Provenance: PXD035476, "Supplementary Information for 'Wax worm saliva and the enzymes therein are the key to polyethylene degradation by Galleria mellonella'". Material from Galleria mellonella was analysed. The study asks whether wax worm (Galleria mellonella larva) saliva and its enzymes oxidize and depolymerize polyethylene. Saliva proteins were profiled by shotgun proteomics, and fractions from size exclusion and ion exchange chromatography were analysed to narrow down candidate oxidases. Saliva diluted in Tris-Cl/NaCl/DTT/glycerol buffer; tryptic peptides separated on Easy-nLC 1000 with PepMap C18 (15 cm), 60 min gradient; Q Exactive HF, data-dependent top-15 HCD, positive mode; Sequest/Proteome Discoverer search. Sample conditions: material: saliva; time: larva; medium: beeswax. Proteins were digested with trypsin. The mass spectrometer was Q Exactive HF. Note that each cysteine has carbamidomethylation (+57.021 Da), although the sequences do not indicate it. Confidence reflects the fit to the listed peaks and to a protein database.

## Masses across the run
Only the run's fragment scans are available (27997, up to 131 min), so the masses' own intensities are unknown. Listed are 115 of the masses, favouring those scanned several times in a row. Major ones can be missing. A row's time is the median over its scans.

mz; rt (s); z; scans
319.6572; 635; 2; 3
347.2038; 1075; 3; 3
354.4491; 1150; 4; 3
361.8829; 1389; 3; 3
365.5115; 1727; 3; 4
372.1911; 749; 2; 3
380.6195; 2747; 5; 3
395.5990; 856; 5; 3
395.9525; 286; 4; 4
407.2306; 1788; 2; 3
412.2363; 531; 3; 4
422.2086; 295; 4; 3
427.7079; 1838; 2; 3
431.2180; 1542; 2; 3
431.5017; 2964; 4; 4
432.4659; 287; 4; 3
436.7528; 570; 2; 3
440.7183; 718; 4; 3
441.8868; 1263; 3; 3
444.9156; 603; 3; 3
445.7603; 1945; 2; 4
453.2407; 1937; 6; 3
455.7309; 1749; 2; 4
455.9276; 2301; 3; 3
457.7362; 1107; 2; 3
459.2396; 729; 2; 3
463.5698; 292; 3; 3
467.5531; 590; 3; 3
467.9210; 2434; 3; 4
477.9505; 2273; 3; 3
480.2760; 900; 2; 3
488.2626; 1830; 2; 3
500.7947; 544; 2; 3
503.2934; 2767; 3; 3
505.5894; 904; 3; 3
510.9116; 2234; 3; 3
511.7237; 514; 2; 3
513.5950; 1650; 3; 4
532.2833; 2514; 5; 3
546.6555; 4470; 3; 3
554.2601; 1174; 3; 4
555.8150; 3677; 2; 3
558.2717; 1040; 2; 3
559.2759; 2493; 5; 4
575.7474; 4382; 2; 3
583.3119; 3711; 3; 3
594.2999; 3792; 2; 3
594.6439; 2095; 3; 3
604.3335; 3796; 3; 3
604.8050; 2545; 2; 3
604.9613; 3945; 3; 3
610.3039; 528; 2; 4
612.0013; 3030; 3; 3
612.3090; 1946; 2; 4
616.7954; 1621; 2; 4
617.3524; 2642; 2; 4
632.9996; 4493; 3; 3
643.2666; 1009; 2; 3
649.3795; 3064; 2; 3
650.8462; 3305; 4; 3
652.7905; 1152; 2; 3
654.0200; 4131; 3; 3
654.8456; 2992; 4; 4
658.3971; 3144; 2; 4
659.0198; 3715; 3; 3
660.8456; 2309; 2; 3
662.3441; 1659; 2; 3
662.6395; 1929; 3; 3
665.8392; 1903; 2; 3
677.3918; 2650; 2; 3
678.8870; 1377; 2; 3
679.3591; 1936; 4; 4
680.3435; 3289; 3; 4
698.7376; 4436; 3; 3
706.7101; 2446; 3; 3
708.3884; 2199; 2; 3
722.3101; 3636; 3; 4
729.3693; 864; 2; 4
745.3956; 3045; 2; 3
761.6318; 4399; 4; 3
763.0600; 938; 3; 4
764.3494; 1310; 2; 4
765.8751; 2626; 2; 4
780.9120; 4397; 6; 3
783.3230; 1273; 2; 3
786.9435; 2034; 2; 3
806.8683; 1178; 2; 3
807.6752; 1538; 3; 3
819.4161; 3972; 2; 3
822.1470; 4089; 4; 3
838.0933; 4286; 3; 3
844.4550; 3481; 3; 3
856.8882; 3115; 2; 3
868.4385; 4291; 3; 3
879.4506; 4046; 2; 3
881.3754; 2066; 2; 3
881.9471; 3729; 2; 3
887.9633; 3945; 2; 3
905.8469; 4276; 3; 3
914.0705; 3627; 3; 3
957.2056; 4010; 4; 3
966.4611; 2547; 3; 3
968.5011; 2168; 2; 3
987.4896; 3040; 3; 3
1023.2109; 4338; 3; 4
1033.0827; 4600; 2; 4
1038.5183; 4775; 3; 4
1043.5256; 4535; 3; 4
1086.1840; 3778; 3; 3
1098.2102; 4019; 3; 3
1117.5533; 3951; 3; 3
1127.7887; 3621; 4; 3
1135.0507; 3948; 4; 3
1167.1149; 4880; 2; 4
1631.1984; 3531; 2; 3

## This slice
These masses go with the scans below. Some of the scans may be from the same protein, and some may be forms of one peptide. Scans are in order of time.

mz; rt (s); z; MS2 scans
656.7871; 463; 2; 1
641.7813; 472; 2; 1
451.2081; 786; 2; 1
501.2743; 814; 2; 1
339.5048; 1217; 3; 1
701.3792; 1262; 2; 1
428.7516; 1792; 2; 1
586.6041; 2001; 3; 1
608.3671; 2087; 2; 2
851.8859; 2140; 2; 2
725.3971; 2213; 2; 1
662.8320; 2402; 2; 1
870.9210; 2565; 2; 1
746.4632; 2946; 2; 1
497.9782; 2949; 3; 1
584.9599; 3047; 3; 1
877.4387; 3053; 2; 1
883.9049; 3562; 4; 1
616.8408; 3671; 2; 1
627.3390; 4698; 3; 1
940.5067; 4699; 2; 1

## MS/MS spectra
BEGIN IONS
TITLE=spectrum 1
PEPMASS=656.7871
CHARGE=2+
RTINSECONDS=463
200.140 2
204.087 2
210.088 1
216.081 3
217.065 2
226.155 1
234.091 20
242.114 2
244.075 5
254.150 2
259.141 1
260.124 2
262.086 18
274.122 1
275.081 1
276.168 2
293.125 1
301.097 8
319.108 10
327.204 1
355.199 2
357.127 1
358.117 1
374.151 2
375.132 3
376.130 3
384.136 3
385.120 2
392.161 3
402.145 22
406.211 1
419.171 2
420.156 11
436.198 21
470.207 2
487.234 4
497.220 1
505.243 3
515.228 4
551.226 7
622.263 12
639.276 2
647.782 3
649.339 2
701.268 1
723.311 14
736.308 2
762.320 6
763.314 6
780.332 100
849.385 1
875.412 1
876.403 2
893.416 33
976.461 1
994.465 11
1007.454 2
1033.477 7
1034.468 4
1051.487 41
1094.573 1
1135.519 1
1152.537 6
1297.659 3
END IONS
Fragment assignments: y2 +TR (276.17); y3 +C (436.20); y4 +D (551.23); y5 +A (622.26); y6 +T (723.31); y7 +G (780.33); y8 +I (893.42); y9 +T (994.47); y10 +G (1051.49); y11 +T (1152.54); b2 +CT (262.09); b3 +G (319.11); b4 +T (420.16); y2-NH3 (259.14); y3-NH3 (419.17); y7-H2O (762.32); y7-NH3 (763.31); y8-H2O (875.41); y9-H2O (976.46); y10-H2O (1033.48); y10-NH3 (1034.47); b2-H2O (244.08); b3-H2O (301.10); b4-H2O (402.15); b5-H2O (515.23); a2 (234.09); a4 (392.16); prec-H2O 2+ (647.78); internal TGT-H2O (242.11); internal TGT (260.12)
Plausible peptides:
1. CTGTIGTADCTR | 99%
From: Beta-1,3-glucan-binding protein 1 (bgrp1, Q0E666)

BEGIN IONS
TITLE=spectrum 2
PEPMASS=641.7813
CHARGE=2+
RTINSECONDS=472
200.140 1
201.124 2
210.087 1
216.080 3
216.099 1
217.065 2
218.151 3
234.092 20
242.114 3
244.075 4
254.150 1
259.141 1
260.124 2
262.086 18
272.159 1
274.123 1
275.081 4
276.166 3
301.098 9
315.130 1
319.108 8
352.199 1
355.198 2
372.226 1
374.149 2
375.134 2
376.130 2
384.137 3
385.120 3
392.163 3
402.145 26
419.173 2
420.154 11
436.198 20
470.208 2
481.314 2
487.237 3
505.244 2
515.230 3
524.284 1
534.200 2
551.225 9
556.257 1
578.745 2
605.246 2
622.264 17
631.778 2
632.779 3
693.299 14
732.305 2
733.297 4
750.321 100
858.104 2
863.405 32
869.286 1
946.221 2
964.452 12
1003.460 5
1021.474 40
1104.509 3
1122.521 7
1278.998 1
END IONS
Fragment assignments: y2 +TR (276.17); y3 +C (436.20); y4 +D (551.23); y5 +A (622.26); y6 +A (693.30); y7 +G (750.32); y8 +I (863.41); y9 +T (964.45); y10 +G (1021.47); y11 +T (1122.52); b2 +CT (262.09); b3 +G (319.11); b4 +T (420.15); y2-NH3 (259.14); y3-NH3 (419.17); y4-NH3 (534.20); y7-H2O (732.31); y7-NH3 (733.30); y10-H2O (1003.46); y11-H2O (1104.51); b2-H2O (244.08); b3-H2O (301.10); b4-H2O (402.15); b5-H2O (515.23); a2 (234.09); a4 (392.16); prec-H2O 2+ (632.78); internal TGT-H2O (242.11); internal GTI-H2O (254.15); internal TGT (260.12); internal GTI (272.16); internal GAAD (315.13)
Plausible peptides:
1. CTGTIGAADCTR | 99%
From: a variant or close relative of Beta-1,3-glucan-binding protein 1 (bgrp1, Q0E666)

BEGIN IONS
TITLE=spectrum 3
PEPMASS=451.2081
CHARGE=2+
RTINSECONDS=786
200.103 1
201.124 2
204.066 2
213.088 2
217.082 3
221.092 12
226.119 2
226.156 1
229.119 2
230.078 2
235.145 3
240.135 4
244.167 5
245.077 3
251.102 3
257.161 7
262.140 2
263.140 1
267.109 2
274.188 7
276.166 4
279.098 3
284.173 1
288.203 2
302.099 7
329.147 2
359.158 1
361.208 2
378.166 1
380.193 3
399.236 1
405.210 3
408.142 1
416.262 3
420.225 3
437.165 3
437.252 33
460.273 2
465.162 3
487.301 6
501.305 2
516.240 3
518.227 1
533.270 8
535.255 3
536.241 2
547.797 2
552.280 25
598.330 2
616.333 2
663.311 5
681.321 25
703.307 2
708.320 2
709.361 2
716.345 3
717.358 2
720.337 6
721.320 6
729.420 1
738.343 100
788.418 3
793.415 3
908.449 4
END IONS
Fragment assignments: y2 +VR (274.19); y3 +Y (437.25); y4 +D (552.28); y5 +E (681.32); y6 +G (738.34); b2 +YG (221.09); b4 +ED (465.16); y2-NH3 (257.16); y3-NH3 (420.23); y4-NH3 (535.26); y5-H2O (663.31); y6-H2O (720.34); y6-NH3 (721.32); a4 (437.17); internal ED-CO (217.08); internal YV-CO (235.15); internal ED (245.08); internal DY-CO (251.10); internal YV (263.14); internal DY (279.10); internal GED (302.10); internal DYV (378.17); internal EDY (408.14)
Plausible peptides:
1. YGEDYVR | 99%
From: Beta-1,3-glucan-binding protein 1 (bgrp1, Q0E666)
Probably mixed in: TTDKDFIQETR (3+, m/z 451.90): y2 (276.17); y3 (405.21); y4 (533.27); b6 (708.32); y7 (908.45)

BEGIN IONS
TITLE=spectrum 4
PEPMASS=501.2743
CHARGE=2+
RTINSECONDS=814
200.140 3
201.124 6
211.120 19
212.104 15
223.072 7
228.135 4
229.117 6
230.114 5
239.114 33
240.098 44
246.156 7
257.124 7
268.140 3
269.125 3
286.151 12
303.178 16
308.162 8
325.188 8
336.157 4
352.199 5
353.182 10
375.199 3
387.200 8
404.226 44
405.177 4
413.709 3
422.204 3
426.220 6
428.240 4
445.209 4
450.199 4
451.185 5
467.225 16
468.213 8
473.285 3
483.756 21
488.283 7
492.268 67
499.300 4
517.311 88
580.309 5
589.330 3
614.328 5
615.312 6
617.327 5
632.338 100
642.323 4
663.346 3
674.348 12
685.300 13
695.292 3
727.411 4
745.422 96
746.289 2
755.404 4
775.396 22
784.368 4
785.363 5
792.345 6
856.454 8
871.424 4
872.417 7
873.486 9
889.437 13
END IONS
Fragment assignments: y2 +QR (303.18); y3 +T (404.23); y4 +L (517.31); y5 +D (632.34); y6 +L (745.42); y7 +Q (873.49); b2 +QQ (257.12); y2-NH3 (286.15); y3-NH3 (387.20); y4-H2O (499.30); y5-H2O (614.33); y5-NH3 (615.31); y5-NH3 2+ (308.16); y6-H2O (727.41); y7-NH3 (856.45); y7-H2O 2+ (428.24); b2-H2O (239.11); b2-NH3 (240.10); b3-H2O (352.20); b3-NH3 (353.18); b4-H2O (467.23); b4-NH3 (468.21); b5-H2O (580.31); prec-H2O 2+ (492.27); internal LD-CO (201.12); internal TQ-H2O (212.10); internal LD (229.12); internal TQ (230.11)
Plausible peptides:
1. QQLDLTQR | 99%
From: Beta-1,3-glucan-binding protein 1 (bgrp1, Q0E666)

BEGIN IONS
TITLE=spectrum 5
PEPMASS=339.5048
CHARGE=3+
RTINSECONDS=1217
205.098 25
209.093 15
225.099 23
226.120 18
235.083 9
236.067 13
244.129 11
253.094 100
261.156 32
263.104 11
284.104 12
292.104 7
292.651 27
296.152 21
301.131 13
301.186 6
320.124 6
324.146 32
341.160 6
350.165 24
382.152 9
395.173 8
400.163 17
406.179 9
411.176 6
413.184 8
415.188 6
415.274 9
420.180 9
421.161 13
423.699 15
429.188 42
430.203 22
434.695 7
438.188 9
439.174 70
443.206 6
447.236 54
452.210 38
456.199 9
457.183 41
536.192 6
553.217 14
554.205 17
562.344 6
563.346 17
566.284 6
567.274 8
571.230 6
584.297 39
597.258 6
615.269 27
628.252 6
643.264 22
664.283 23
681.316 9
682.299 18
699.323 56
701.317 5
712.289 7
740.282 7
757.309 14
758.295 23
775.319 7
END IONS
Fragment assignments: y2 +NK (261.16); y3 +W (447.24); y4 +H (584.30); y4 2+ (292.65); y5 +D (699.32); y5 2+ (350.17); y6 2+ +F (423.70); y7 2+ +G (452.21); y2-NH3 (244.13); y4-H2O (566.28); y4-NH3 (567.27); y5-H2O (681.32); y5-NH3 (682.30); y5-H2O 2+ (341.16); y6-NH3 2+ (415.19); y7-H2O 2+ (443.21); internal GFD (320.12); internal FDH (400.16); internal HWN (438.19); internal DHW (439.17); internal GFDH (457.18); internal DHWN (553.22)
Plausible peptides:
1. IGFDHWNK | 99%
From: Beta-1,3-glucan-binding protein 1 (bgrp1, Q0E666)

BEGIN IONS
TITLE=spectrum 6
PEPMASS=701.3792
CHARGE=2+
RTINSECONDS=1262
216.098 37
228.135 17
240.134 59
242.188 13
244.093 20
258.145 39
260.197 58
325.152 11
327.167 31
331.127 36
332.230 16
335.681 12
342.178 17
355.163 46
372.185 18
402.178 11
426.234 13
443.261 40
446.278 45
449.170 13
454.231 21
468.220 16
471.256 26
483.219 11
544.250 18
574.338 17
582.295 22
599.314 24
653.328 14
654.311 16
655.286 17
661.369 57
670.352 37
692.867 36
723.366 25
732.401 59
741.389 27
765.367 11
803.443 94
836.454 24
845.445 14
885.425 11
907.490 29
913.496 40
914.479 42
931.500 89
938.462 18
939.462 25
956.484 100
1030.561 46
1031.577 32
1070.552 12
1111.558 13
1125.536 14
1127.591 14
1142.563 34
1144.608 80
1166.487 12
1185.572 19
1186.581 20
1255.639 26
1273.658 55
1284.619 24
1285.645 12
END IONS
Fragment assignments: y2 +LK (260.20); y3 +W (446.28); y4 +Q (574.34); y5 +S (661.37); y6 +A (732.40); y7 +A (803.44); y8 +Q (931.50); y9 +V (1030.56); y10 +N (1144.61); y11 +E (1273.66); b2 +KE (258.15); b3 +N (372.19); b4 +V (471.26); b5 +Q (599.31); b6 +A (670.35); b6 2+ (335.68); b7 +A (741.39); b9 +SQ (956.48); b10 +W (1142.56); b11 +L (1255.64); y2-H2O (242.19); y8-H2O (913.50); y8-NH3 (914.48); y10-NH3 (1127.59); b2-H2O (240.13); b3-NH3 (355.16); b4-NH3 (454.23); b5-NH3 (582.30); b6-NH3 (653.33); b6-NH3 2+ (327.17); b7-H2O (723.37); b9-H2O (938.46); b9-NH3 (939.46); b10-NH3 (1125.54); a4 (443.26); prec-NH3 2+ (692.87); internal SQ (216.10); internal VQ (228.14); internal EN (244.09); internal NVQ (342.18); internal SQW (402.18)
Plausible peptides:
1. KENVQAASQWLK | 99%
From: Beta-1,3-glucan-binding protein 1 (bgrp1, Q0E666)

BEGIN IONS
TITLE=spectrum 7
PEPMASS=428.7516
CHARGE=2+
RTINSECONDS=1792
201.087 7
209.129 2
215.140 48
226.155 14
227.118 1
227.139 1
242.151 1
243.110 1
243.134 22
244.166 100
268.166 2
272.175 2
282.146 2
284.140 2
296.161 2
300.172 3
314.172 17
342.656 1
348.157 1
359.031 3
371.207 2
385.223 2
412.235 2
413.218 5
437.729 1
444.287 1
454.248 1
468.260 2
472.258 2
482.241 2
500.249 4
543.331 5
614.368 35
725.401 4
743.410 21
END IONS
Fragment assignments: y2 +PK (244.17); y4 +IW (543.33); y5 +A (614.37); y6 +E (743.41); b2 +LE (243.13); b3 +A (314.17); y2-H2O (226.16); y2-NH3 (227.14); y3-H2O (412.24); y3-NH3 (413.22); y6-H2O (725.40); b3-H2O (296.16); a2 (215.14); internal EA (201.09); internal IW-CO (272.18); internal WP (284.14); internal IW (300.17); internal AIW (371.21); internal AIWP (468.26); internal EAIW (500.25)
Plausible peptides:
1. LEAIWPK | 99%
From: Beta-1,3-glucan-binding protein 1 (bgrp1, Q0E666)

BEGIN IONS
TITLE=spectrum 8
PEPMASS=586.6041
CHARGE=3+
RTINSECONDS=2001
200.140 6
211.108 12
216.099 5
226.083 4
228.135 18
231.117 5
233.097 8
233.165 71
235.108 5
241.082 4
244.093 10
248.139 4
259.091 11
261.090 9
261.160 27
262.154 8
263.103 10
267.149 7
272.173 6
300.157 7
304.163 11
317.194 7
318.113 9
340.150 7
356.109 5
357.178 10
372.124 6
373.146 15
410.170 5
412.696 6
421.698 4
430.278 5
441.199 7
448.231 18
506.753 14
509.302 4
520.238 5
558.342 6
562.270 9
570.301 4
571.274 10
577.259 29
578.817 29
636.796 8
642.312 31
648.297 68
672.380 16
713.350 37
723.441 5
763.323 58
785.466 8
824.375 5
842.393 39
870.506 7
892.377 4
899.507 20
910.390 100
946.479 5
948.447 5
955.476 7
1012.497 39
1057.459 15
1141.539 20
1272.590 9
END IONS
Fragment assignments: y2 +SR (262.15); y3 +W (448.23); y5 +GH (642.31); y6 +A (713.35); y7 +E (842.39); y7 2+ (421.70); y8 +L (955.48); y9 +G (1012.50); y9 2+ (506.75); y10 +E (1141.54); y10 2+ (571.27); y11 +M (1272.59); y11 2+ (636.80); b2 +LN (228.14); b3 +E (357.18); y7-H2O (824.38); y7-H2O 2+ (412.70); y10-H2O 2+ (562.27); b2-NH3 (211.11); b3-NH3 (340.15); a2 (200.14); internal EGL (300.16); internal MEG (318.11)
Plausible peptides:
1. LNEEMEGLEAGHWSR | 99%
From: Beta-1,3-glucan-binding protein 1 (bgrp1, Q0E666)
Probably mixed in: LFFDAGSEER (2+, m/z 585.78): b2 (261.16); y2 (304.16); y4 (520.24); y5 (577.26); y6 (648.30); y7 (763.32); y8 (910.39); y9 (1057.46)

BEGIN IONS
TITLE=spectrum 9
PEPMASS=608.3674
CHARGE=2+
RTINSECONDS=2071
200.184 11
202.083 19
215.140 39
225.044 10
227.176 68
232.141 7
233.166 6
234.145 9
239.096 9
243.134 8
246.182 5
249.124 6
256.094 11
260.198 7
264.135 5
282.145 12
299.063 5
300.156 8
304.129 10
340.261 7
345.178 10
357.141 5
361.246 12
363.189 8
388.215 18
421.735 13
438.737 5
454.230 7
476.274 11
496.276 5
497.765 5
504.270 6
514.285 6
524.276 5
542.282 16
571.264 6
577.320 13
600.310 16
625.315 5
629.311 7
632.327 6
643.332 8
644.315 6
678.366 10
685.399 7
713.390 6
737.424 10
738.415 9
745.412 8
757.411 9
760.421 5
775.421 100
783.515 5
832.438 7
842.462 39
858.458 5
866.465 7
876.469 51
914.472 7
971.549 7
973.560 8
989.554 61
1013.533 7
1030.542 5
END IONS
Fragment assignments: y2 +SK (234.15); y3 +E (363.19); y4 +L (476.27); y5 +T (577.32); y6 +T (678.37); y7 +P (775.42); y7 2+ (388.22); y8 +T (876.47); y8 2+ (438.74); y9 +I (989.55); b2 +LI (227.18); b3 +I (340.26); y3-H2O (345.18); y7-H2O (757.41); y8-H2O (858.46); y9-H2O (971.55); internal IT (215.14); internal LE (243.13); internal TPT-H2O (282.15); internal TPT (300.16); internal PTTLE (542.28); internal PTTLES (629.31)
Plausible peptides:
1. LIITPTTLESK | 99%
From: Beta-1,3-glucan-binding protein 1 (bgrp1, Q0E666)
Probably mixed in: SNFENYVTIK (2+, m/z 607.81): b2 (202.08); y2 (260.20); y3 (361.25); y6 (737.42); y7 (866.47); y8 (1013.53)

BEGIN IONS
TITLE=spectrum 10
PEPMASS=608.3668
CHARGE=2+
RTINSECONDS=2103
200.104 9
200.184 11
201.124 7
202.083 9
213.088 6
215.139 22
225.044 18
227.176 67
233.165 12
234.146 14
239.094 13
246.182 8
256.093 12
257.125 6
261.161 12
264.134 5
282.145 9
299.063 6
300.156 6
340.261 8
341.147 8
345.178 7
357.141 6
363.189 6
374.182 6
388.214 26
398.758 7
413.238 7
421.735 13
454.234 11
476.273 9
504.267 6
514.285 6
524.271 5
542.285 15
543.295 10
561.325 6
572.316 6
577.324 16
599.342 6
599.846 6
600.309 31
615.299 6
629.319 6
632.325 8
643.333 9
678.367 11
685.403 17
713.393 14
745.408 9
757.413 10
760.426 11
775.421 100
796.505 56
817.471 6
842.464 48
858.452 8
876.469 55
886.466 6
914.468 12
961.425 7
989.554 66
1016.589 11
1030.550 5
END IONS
Same precursor as scan 9. Recurring here: that scan's y3, y4, y5, y6, y7, y7 2+, y8 and y9.
Fragment assignments: y2 +SK (234.15); y3 +E (363.19); y4 +L (476.27); y5 +T (577.32); y6 +T (678.37); y7 +P (775.42); y7 2+ (388.21); y8 +T (876.47); y9 +I (989.55); b2 +LI (227.18); b3 +I (340.26); y3-H2O (345.18); y7-H2O (757.41); y8-H2O (858.45); prec-NH3 2+ (599.85); internal IT (215.14); internal TPT-H2O (282.15); internal TPT (300.16); internal ITPT (413.24); internal PTTLE (542.29); internal PTTLES (629.32)
Plausible peptides:
1. LIITPTTLESK | 99%
From: Beta-1,3-glucan-binding protein 1 (bgrp1, Q0E666)

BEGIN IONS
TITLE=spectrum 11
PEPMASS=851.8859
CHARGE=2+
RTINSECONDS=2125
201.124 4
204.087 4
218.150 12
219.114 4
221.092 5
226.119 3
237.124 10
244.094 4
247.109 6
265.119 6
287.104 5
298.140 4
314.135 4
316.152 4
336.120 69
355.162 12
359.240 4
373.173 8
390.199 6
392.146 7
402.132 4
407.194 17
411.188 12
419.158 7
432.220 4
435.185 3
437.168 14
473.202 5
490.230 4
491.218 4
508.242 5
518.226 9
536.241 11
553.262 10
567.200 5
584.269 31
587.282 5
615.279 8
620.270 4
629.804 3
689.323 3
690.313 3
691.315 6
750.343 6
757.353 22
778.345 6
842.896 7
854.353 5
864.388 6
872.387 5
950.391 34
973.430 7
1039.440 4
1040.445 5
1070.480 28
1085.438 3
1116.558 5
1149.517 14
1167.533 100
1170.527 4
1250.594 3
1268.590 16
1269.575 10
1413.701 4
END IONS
Fragment assignments: y2 +AK (218.15); y4 +GD (390.20); y5 +Y (553.26); y7 +GF (757.35); y8 +D (872.39); y9 +T (973.43); y10 +P (1070.48); y11 +P (1167.53); y11 2+ (584.27); y12 +T (1268.59); b2 +YG (221.09); b3 +D (336.12); b4 +V (435.19); b5 +T (536.24); y2-NH3 (201.12); y3-NH3 (316.15); y4-NH3 (373.17); y11-H2O (1149.52); b5-H2O (518.23); b6-H2O (615.28); a4 (407.19); a5 (508.24); internal GDA (244.09); internal PTD (314.14); internal PPTD (411.19)
Plausible peptides:
1. YGDVTPPTDGFYGDAK | 99%
From: Beta-1,3-glucan-binding protein 1 (bgrp1, Q0E666)

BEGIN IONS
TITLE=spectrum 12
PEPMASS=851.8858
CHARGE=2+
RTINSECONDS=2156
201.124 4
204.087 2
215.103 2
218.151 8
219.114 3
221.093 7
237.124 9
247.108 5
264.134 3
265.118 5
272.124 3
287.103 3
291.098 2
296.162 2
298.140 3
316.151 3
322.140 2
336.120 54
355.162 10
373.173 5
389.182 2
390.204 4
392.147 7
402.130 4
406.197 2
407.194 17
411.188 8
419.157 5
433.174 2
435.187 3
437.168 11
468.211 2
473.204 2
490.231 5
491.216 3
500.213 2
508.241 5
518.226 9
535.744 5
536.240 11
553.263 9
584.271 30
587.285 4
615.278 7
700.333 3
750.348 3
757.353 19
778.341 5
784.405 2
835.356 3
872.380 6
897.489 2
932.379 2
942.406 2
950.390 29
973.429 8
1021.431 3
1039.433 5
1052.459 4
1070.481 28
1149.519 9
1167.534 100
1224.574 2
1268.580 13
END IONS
The same precursor as scan 11. Shared peaks include scan 11's y5, y7, y8, y9, y10, y11, y11 2+ and y12.
Fragment assignments: y2 +AK (218.15); y5 +YGD (553.26); y6 +F (700.33); y7 +G (757.35); y8 +D (872.38); y9 +T (973.43); y10 +P (1070.48); y10 2+ (535.74); y11 +P (1167.53); y11 2+ (584.27); y12 +T (1268.58); b2 +YG (221.09); b3 +D (336.12); b4 +V (435.19); b5 +T (536.24); y2-NH3 (201.12); y3-NH3 (316.15); y4-NH3 (373.17); y11-H2O (1149.52); b5-H2O (518.23); b6-H2O (615.28); a4 (407.19); a5 (508.24); internal DV (215.10); internal GDV (272.12); internal TPP (296.16); internal PPTD (411.19); internal PPTDG (468.21)
Plausible peptides:
1. YGDVTPPTDGFYGDAK | 99%
From: Beta-1,3-glucan-binding protein 1 (bgrp1, Q0E666)

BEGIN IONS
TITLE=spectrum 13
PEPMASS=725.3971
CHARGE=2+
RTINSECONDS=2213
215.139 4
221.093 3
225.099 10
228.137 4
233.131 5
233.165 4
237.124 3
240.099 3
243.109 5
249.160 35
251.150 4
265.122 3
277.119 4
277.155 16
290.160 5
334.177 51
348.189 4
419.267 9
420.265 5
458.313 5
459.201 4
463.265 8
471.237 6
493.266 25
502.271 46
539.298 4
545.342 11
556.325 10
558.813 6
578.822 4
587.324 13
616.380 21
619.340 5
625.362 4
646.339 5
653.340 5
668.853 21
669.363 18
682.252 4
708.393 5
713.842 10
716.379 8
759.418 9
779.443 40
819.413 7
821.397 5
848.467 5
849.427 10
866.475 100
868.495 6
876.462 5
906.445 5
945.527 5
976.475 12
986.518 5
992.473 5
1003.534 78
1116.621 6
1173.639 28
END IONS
Fragment assignments: y4 (458.31); y5 +S (545.34); y6 +A (616.38); y7 +Y (779.44); y8 +S (866.48); y9 +H (1003.53); y9 2+ (502.27); y10 +I (1116.62); y10 2+ (558.81); y11 +G (1173.64); y11 2+ (587.32); y12 2+ +Y (668.85); b2 +IY (277.16); b3 +G (334.18); y8-H2O (848.47); y9-H2O 2+ (493.27); b6-H2O (653.34); a2 (249.16); internal YG (221.09); internal HS (225.10); internal IH (251.15); internal HSYA (459.20); internal YGIH (471.24)
Plausible peptides:
1. IYGIHSYASGLLR | 99%
From: Beta-1,3-glucan-binding protein 1 (bgrp1, Q0E666)

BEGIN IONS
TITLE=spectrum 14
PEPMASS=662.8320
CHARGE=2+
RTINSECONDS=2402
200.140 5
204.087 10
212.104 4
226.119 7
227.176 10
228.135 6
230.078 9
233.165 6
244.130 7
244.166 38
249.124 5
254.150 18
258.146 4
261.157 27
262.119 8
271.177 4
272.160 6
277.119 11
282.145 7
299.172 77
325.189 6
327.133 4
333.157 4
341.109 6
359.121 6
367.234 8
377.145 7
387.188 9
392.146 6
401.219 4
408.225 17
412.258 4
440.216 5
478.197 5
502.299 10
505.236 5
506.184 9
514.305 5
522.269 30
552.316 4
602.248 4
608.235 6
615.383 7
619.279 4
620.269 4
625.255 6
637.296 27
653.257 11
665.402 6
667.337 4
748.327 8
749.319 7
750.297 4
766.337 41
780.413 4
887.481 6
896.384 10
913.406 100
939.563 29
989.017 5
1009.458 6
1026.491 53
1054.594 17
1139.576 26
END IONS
Fragment assignments: y2 +NK (261.16); y3 +F (408.23); y4 +N (522.27); y5 +D (637.30); y6 +E (766.34); y7 +F (913.41); y8 +L (1026.49); y9 +L (1139.58); b3 +GQL (299.17); b4 +L (412.26); y2-NH3 (244.13); y5-H2O (619.28); y5-NH3 (620.27); y6-H2O (748.33); y6-NH3 (749.32); y7-NH3 (896.38); y8-NH3 (1009.46); b3-NH3 (282.15); a3 (271.18); internal LL (227.18); internal DN (230.08); internal FE-CO (249.12); internal NF (262.12); internal FE (277.12); internal EDN-H2O (341.11); internal EDN (359.12); internal DNF (377.15); internal FED (392.15)
Plausible peptides:
1. GQLLFEDNFNK | 99%
From: Beta-1,3-glucan-binding protein 1 (bgrp1, Q0E666)

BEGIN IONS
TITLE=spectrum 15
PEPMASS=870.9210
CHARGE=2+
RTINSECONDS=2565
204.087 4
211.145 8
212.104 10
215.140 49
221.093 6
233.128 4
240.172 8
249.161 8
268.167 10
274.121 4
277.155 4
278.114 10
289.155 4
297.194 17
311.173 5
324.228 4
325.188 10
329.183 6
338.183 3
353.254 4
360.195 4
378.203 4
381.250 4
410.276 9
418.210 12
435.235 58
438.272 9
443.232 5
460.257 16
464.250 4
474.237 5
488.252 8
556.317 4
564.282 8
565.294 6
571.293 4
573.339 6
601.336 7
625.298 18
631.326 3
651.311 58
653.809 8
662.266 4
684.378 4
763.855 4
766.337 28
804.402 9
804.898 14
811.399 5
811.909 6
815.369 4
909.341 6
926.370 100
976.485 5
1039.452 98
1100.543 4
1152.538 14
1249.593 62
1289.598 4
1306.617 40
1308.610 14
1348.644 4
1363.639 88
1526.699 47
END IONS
Fragment assignments: y2 +YR (338.18); y3 +P (435.24); y4 +E (564.28); y5 +S (651.31); y6 +D (766.34); y7 +C (926.37); y8 +L (1039.45); y9 +I (1152.54); y10 +P (1249.59); y10 2+ (625.30); y11 2+ +G (653.81); y12 +G (1363.64); y13 +Y (1526.70); y13 2+ (763.86); b2 +TL (215.14); b3 +Y (378.20); y3-NH3 (418.21); y7-NH3 (909.34); y11-NH3 (1289.60); b3-H2O (360.20); b5-H2O (474.24); b6-H2O (571.29); b7-H2O (684.38); internal PI (211.15); internal GGP (212.10); internal YG (221.09); internal LY-CO (249.16); internal GPI (268.17); internal LC (274.12); internal LY (277.16); internal YGG (278.11); internal PIL (324.23); internal GGPI (325.19); internal GPIL (381.25)
Plausible peptides:
1. TLYGGPILCDSEPYR | 99%
From: Beta-1,3-glucan-binding protein 1 (bgrp1, Q0E666)

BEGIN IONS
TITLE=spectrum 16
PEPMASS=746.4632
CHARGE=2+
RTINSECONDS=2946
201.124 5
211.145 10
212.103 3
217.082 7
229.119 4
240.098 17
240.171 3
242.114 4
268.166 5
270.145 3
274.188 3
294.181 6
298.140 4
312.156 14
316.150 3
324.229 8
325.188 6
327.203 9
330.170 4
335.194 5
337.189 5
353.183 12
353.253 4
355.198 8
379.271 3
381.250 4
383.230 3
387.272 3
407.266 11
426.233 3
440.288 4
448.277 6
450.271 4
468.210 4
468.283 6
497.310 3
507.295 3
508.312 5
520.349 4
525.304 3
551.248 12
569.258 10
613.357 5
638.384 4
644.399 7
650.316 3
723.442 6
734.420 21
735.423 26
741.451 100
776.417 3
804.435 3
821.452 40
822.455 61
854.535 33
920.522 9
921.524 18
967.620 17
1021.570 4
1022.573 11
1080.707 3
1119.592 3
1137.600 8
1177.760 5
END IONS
Fragment assignments: y3 +TSK (335.19); y4 +I (448.28); y6 +PV (644.40); y7 +P (741.45); y8 +L (854.54); y9 +I (967.62); y10 +I (1080.71); y11 +P (1177.76); b6 (525.30); b7 +I (638.38); y7-H2O (723.44); b6-H2O (507.30); a6 (497.31); internal SGP (242.11); internal GPI (268.17); internal PPV (294.18); internal PII (324.23); internal SGPI (355.20); internal GPII (381.25); internal LPPV (407.27); internal PPVIT (508.31)
Plausible peptides:
1. VASGPIILPPVITSK | 99%
From: Beta-1,3-glucan-binding protein 1 (bgrp1, Q0E666)

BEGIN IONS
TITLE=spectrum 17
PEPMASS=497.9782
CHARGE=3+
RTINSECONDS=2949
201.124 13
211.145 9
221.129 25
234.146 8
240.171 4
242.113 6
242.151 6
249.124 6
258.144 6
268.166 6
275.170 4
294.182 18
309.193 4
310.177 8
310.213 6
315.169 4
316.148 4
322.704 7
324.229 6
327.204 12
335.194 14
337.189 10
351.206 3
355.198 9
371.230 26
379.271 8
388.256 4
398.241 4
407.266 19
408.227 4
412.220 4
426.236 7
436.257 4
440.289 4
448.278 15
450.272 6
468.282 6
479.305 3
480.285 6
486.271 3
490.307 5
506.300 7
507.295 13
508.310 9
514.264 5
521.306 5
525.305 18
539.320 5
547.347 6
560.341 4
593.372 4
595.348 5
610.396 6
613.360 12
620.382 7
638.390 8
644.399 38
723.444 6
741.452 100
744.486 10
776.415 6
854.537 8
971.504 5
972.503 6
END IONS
Same neutral mass as scan 16, in a different charge state and at about the same time. Shared peaks include scan 16's b6, b7, y3, y4, y6, y7 and y8.
Fragment assignments: y2 +SK (234.15); y3 +T (335.19); y4 +I (448.28); y5 +V (547.35); y6 +P (644.40); y6 2+ (322.70); y7 +P (741.45); y7 2+ (371.23); y8 +L (854.54); b3 +VAS (258.14); b4 +G (315.17); b5 +P (412.22); b6 +I (525.31); b7 +I (638.39); y7-H2O (723.44); b6-H2O (507.30); b7-H2O (620.38); a7 (610.40); internal PI (211.15); internal SGP (242.11); internal GPI (268.17); internal PPV (294.18); internal PVI (310.21); internal PII (324.23); internal SGPI (355.20); internal LPPV (407.27); internal PPVITS (595.35)
Plausible peptides:
1. VASGPIILPPVITSK | 99%
From: Beta-1,3-glucan-binding protein 1 (bgrp1, Q0E666)

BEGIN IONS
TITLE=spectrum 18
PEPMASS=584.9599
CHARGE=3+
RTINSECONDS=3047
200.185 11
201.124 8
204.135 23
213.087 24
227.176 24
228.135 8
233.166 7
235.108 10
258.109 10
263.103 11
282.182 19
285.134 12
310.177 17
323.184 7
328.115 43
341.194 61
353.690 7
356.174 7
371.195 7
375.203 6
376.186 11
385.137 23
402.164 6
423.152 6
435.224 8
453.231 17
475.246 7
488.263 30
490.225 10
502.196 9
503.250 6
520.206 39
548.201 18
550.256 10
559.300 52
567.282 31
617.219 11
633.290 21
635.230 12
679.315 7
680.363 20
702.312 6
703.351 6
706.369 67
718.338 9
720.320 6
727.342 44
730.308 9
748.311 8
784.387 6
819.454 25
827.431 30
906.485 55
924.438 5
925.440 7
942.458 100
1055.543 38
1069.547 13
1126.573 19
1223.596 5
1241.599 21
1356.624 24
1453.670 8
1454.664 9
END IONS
Fragment assignments: y2 +GK (204.14); y3 +H (341.19); y4 +F (488.26); y5 +A (559.30); y6 +F (706.37); y6 2+ (353.69); y7 +L (819.45); y8 +S (906.49); y9 +Y (1069.55); y10 +G (1126.57); y11 +D (1241.60); y12 +D (1356.62); y13 +P (1453.67); y13 2+ (727.34); y3-H2O (323.18); y11-H2O (1223.60); y13-H2O 2+ (718.34); b3-H2O (282.18); internal SL (201.12); internal PD (213.09); internal FH (285.13); internal PDD (328.12); internal AFH (356.17); internal PDDG (385.14); internal DGYS (423.15); internal PDDGY (548.20); internal PDDGYS (635.23); y13 13C (1454.66)
Plausible peptides:
1. VSLPDDGYSLFAFHGK | 99%
From: Beta-1,3-glucan-binding protein 1 (bgrp1, Q0E666)

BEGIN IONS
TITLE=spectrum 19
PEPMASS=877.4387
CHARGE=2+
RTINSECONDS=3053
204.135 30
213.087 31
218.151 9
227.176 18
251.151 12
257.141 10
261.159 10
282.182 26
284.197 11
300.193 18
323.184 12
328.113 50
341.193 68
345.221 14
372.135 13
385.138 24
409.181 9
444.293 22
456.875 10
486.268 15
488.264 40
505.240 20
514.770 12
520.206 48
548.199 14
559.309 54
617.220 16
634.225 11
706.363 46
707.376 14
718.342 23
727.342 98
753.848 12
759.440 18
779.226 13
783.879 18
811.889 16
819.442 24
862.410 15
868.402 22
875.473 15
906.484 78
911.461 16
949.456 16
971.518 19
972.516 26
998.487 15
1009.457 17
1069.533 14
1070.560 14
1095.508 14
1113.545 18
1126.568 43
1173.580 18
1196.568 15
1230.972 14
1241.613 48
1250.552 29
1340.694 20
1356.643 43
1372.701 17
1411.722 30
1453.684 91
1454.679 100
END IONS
Fragment assignments: y2 +GK (204.14); y3 +H (341.19); y4 +F (488.26); y5 +A (559.31); y6 +F (706.36); y7 +L (819.44); y8 +S (906.48); y9 +Y (1069.53); y10 +G (1126.57); y11 +D (1241.61); y12 +D (1356.64); y13 +P (1453.68); y13 2+ (727.34); y14 2+ +L (783.88); b3 +VSL (300.19); y3-H2O (323.18); y13-H2O 2+ (718.34); b3-H2O (282.18); internal PD (213.09); internal LF (261.16); internal PDD (328.11); internal PDDG (385.14); internal PDDGY (548.20); y13 13C (1454.68)
Plausible peptides:
1. VSLPDDGYSLFAFHGK selected as M+1 | 99%
From: Beta-1,3-glucan-binding protein 1 (bgrp1, Q0E666)

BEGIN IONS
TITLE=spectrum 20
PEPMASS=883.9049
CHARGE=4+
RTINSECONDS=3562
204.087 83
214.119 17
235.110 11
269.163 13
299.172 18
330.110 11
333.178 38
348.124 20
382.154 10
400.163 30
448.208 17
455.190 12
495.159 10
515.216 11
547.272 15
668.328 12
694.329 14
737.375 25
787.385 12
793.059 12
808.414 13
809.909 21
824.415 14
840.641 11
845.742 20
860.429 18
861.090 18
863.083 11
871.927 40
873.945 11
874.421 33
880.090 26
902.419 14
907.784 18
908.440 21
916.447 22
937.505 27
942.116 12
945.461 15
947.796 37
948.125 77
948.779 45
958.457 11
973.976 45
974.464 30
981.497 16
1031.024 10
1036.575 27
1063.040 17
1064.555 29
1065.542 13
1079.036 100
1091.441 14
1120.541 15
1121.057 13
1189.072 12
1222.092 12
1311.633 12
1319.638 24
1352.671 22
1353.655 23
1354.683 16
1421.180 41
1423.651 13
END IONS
Fragment assignments: y3 +GEK (333.18); y4 +D (448.21); y5 +V (547.27); y6 +F (694.33); y10 (1064.56); y14 2+ (809.91); y15 2+ +E (874.42); y17 2+ +TL (981.50); y18 2+ +Y (1063.04); b3 +DFH (400.16); b3-H2O (382.15); a2 (235.11); HexNAc oxonium (204.09); Y0 3+ (880.09); Y1 3+ (947.80); Y0 2+ (1319.64); Y1 2+ (1421.18); Y1 3+ 13C (948.13)
Plausible peptides:
1. DFHN[Glycan:HexNAc2Hex3]YTLEWRPDGISLFVDGEK selected as M+2 | 90%
From: Beta-1,3-glucan-binding protein 1 (bgrp1, Q0E666)

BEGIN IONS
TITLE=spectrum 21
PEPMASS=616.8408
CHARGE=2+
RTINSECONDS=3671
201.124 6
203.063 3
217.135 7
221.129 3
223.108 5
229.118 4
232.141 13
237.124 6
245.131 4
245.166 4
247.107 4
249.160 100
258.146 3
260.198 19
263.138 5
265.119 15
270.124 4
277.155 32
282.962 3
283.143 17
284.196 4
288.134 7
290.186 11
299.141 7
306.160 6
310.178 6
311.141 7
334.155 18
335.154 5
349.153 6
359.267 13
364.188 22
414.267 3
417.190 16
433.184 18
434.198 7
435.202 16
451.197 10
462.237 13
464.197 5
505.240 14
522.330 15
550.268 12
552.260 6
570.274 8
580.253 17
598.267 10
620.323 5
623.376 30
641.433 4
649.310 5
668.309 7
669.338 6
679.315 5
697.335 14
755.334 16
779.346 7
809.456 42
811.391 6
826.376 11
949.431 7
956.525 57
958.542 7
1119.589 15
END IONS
Fragment assignments: y2 +IK (260.20); y3 +V (359.27); y4 +Y (522.33); y5 +T (623.38); y6 +W (809.46); y7 +F (956.53); y8 +Y (1119.59); b2 +IY (277.16); a2 (249.16); internal TY-CO (237.12); internal TY-H2O (247.11); internal YV (263.14); internal TY (265.12); internal WT-H2O (270.12); internal YF-CO (283.14); internal WT (288.13); internal FW-CO (306.16); internal YF (311.14); internal FW (334.16); internal TYV (364.19); internal FWT-H2O (417.19); internal WTY-H2O (433.18); internal FWT (435.20); internal WTY (451.20); internal WTYV (550.27); internal YFWT (598.27)
Plausible peptides:
1. IYFWTYVIK | 99%
From: Beta-1,3-glucan-binding protein 1 (bgrp1, Q0E666)

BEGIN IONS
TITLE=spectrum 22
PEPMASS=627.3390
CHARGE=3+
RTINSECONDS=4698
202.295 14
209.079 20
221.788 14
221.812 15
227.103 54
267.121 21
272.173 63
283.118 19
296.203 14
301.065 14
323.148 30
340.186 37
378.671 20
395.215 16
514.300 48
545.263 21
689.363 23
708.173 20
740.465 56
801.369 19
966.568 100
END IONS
Fragment assignments: y2 +PR (272.17); y4 +LE (514.30); y6 +IL (740.47); y8 +PE (966.57); b7 (801.37); internal PE (227.10); internal IPE (340.19)
Plausible peptides:
1. MPTGDWLIPEILLEPR | 90%
From: Beta-1,3-glucan-binding protein 1 (bgrp1, Q0E666)

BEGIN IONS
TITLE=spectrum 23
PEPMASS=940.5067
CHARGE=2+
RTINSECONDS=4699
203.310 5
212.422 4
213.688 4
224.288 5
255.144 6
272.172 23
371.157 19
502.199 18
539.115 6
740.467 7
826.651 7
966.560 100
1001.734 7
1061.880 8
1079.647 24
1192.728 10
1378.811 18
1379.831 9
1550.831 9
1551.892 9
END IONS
Same neutral mass as scan 22, in a different charge state and at about the same time. Recurring here: that scan's y2, y6 and y8.
Fragment assignments: y2 +PR (272.17); y6 (740.47); y8 +PE (966.56); y9 +I (1079.65); y10 +L (1192.73); y11 +W (1378.81); b5 (502.20); y2-NH3 (255.14); internal PTGD (371.16)
Plausible peptides:
1. MPTGDWLIPEILLEPR | 90%
From: Beta-1,3-glucan-binding protein 1 (bgrp1, Q0E666)

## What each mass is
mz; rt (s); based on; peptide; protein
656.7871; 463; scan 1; CTGTIGTADCTR; bgrp1
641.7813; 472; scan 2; CTGTIGAADCTR; a variant or close relative of bgrp1
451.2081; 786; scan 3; YGEDYVR; bgrp1
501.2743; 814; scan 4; QQLDLTQR; bgrp1
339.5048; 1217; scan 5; IGFDHWNK; bgrp1
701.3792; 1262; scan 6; KENVQAASQWLK; bgrp1
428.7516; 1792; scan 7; LEAIWPK; bgrp1
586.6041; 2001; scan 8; LNEEMEGLEAGHWSR; bgrp1
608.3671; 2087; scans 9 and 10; LIITPTTLESK; bgrp1
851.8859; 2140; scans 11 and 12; YGDVTPPTDGFYGDAK; bgrp1
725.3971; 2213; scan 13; IYGIHSYASGLLR; bgrp1
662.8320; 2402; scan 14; GQLLFEDNFNK; bgrp1
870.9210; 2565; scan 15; TLYGGPILCDSEPYR; bgrp1
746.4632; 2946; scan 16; VASGPIILPPVITSK; bgrp1
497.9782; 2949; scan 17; VASGPIILPPVITSK; bgrp1
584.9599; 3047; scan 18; VSLPDDGYSLFAFHGK; bgrp1
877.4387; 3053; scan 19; VSLPDDGYSLFAFHGK selected as M+1; bgrp1
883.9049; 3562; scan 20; DFHN[Glycan:HexNAc2Hex3]YTLEWRPDGISLFVDGEK selected as M+2; bgrp1
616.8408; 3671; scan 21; IYFWTYVIK; bgrp1
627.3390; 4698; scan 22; MPTGDWLIPEILLEPR; bgrp1
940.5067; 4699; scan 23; MPTGDWLIPEILLEPR; bgrp1

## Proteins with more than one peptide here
- Scans 1, 2, 3, 4, 5, 6, 7, 8, 9, 10, 11, 12, 13, 14, 15, 16, 17, 18, 19, 20, 21, 22 and 23: 18 peptides of Beta-1,3-glucan-binding protein 1 (bgrp1, Q0E666) or of its close relatives.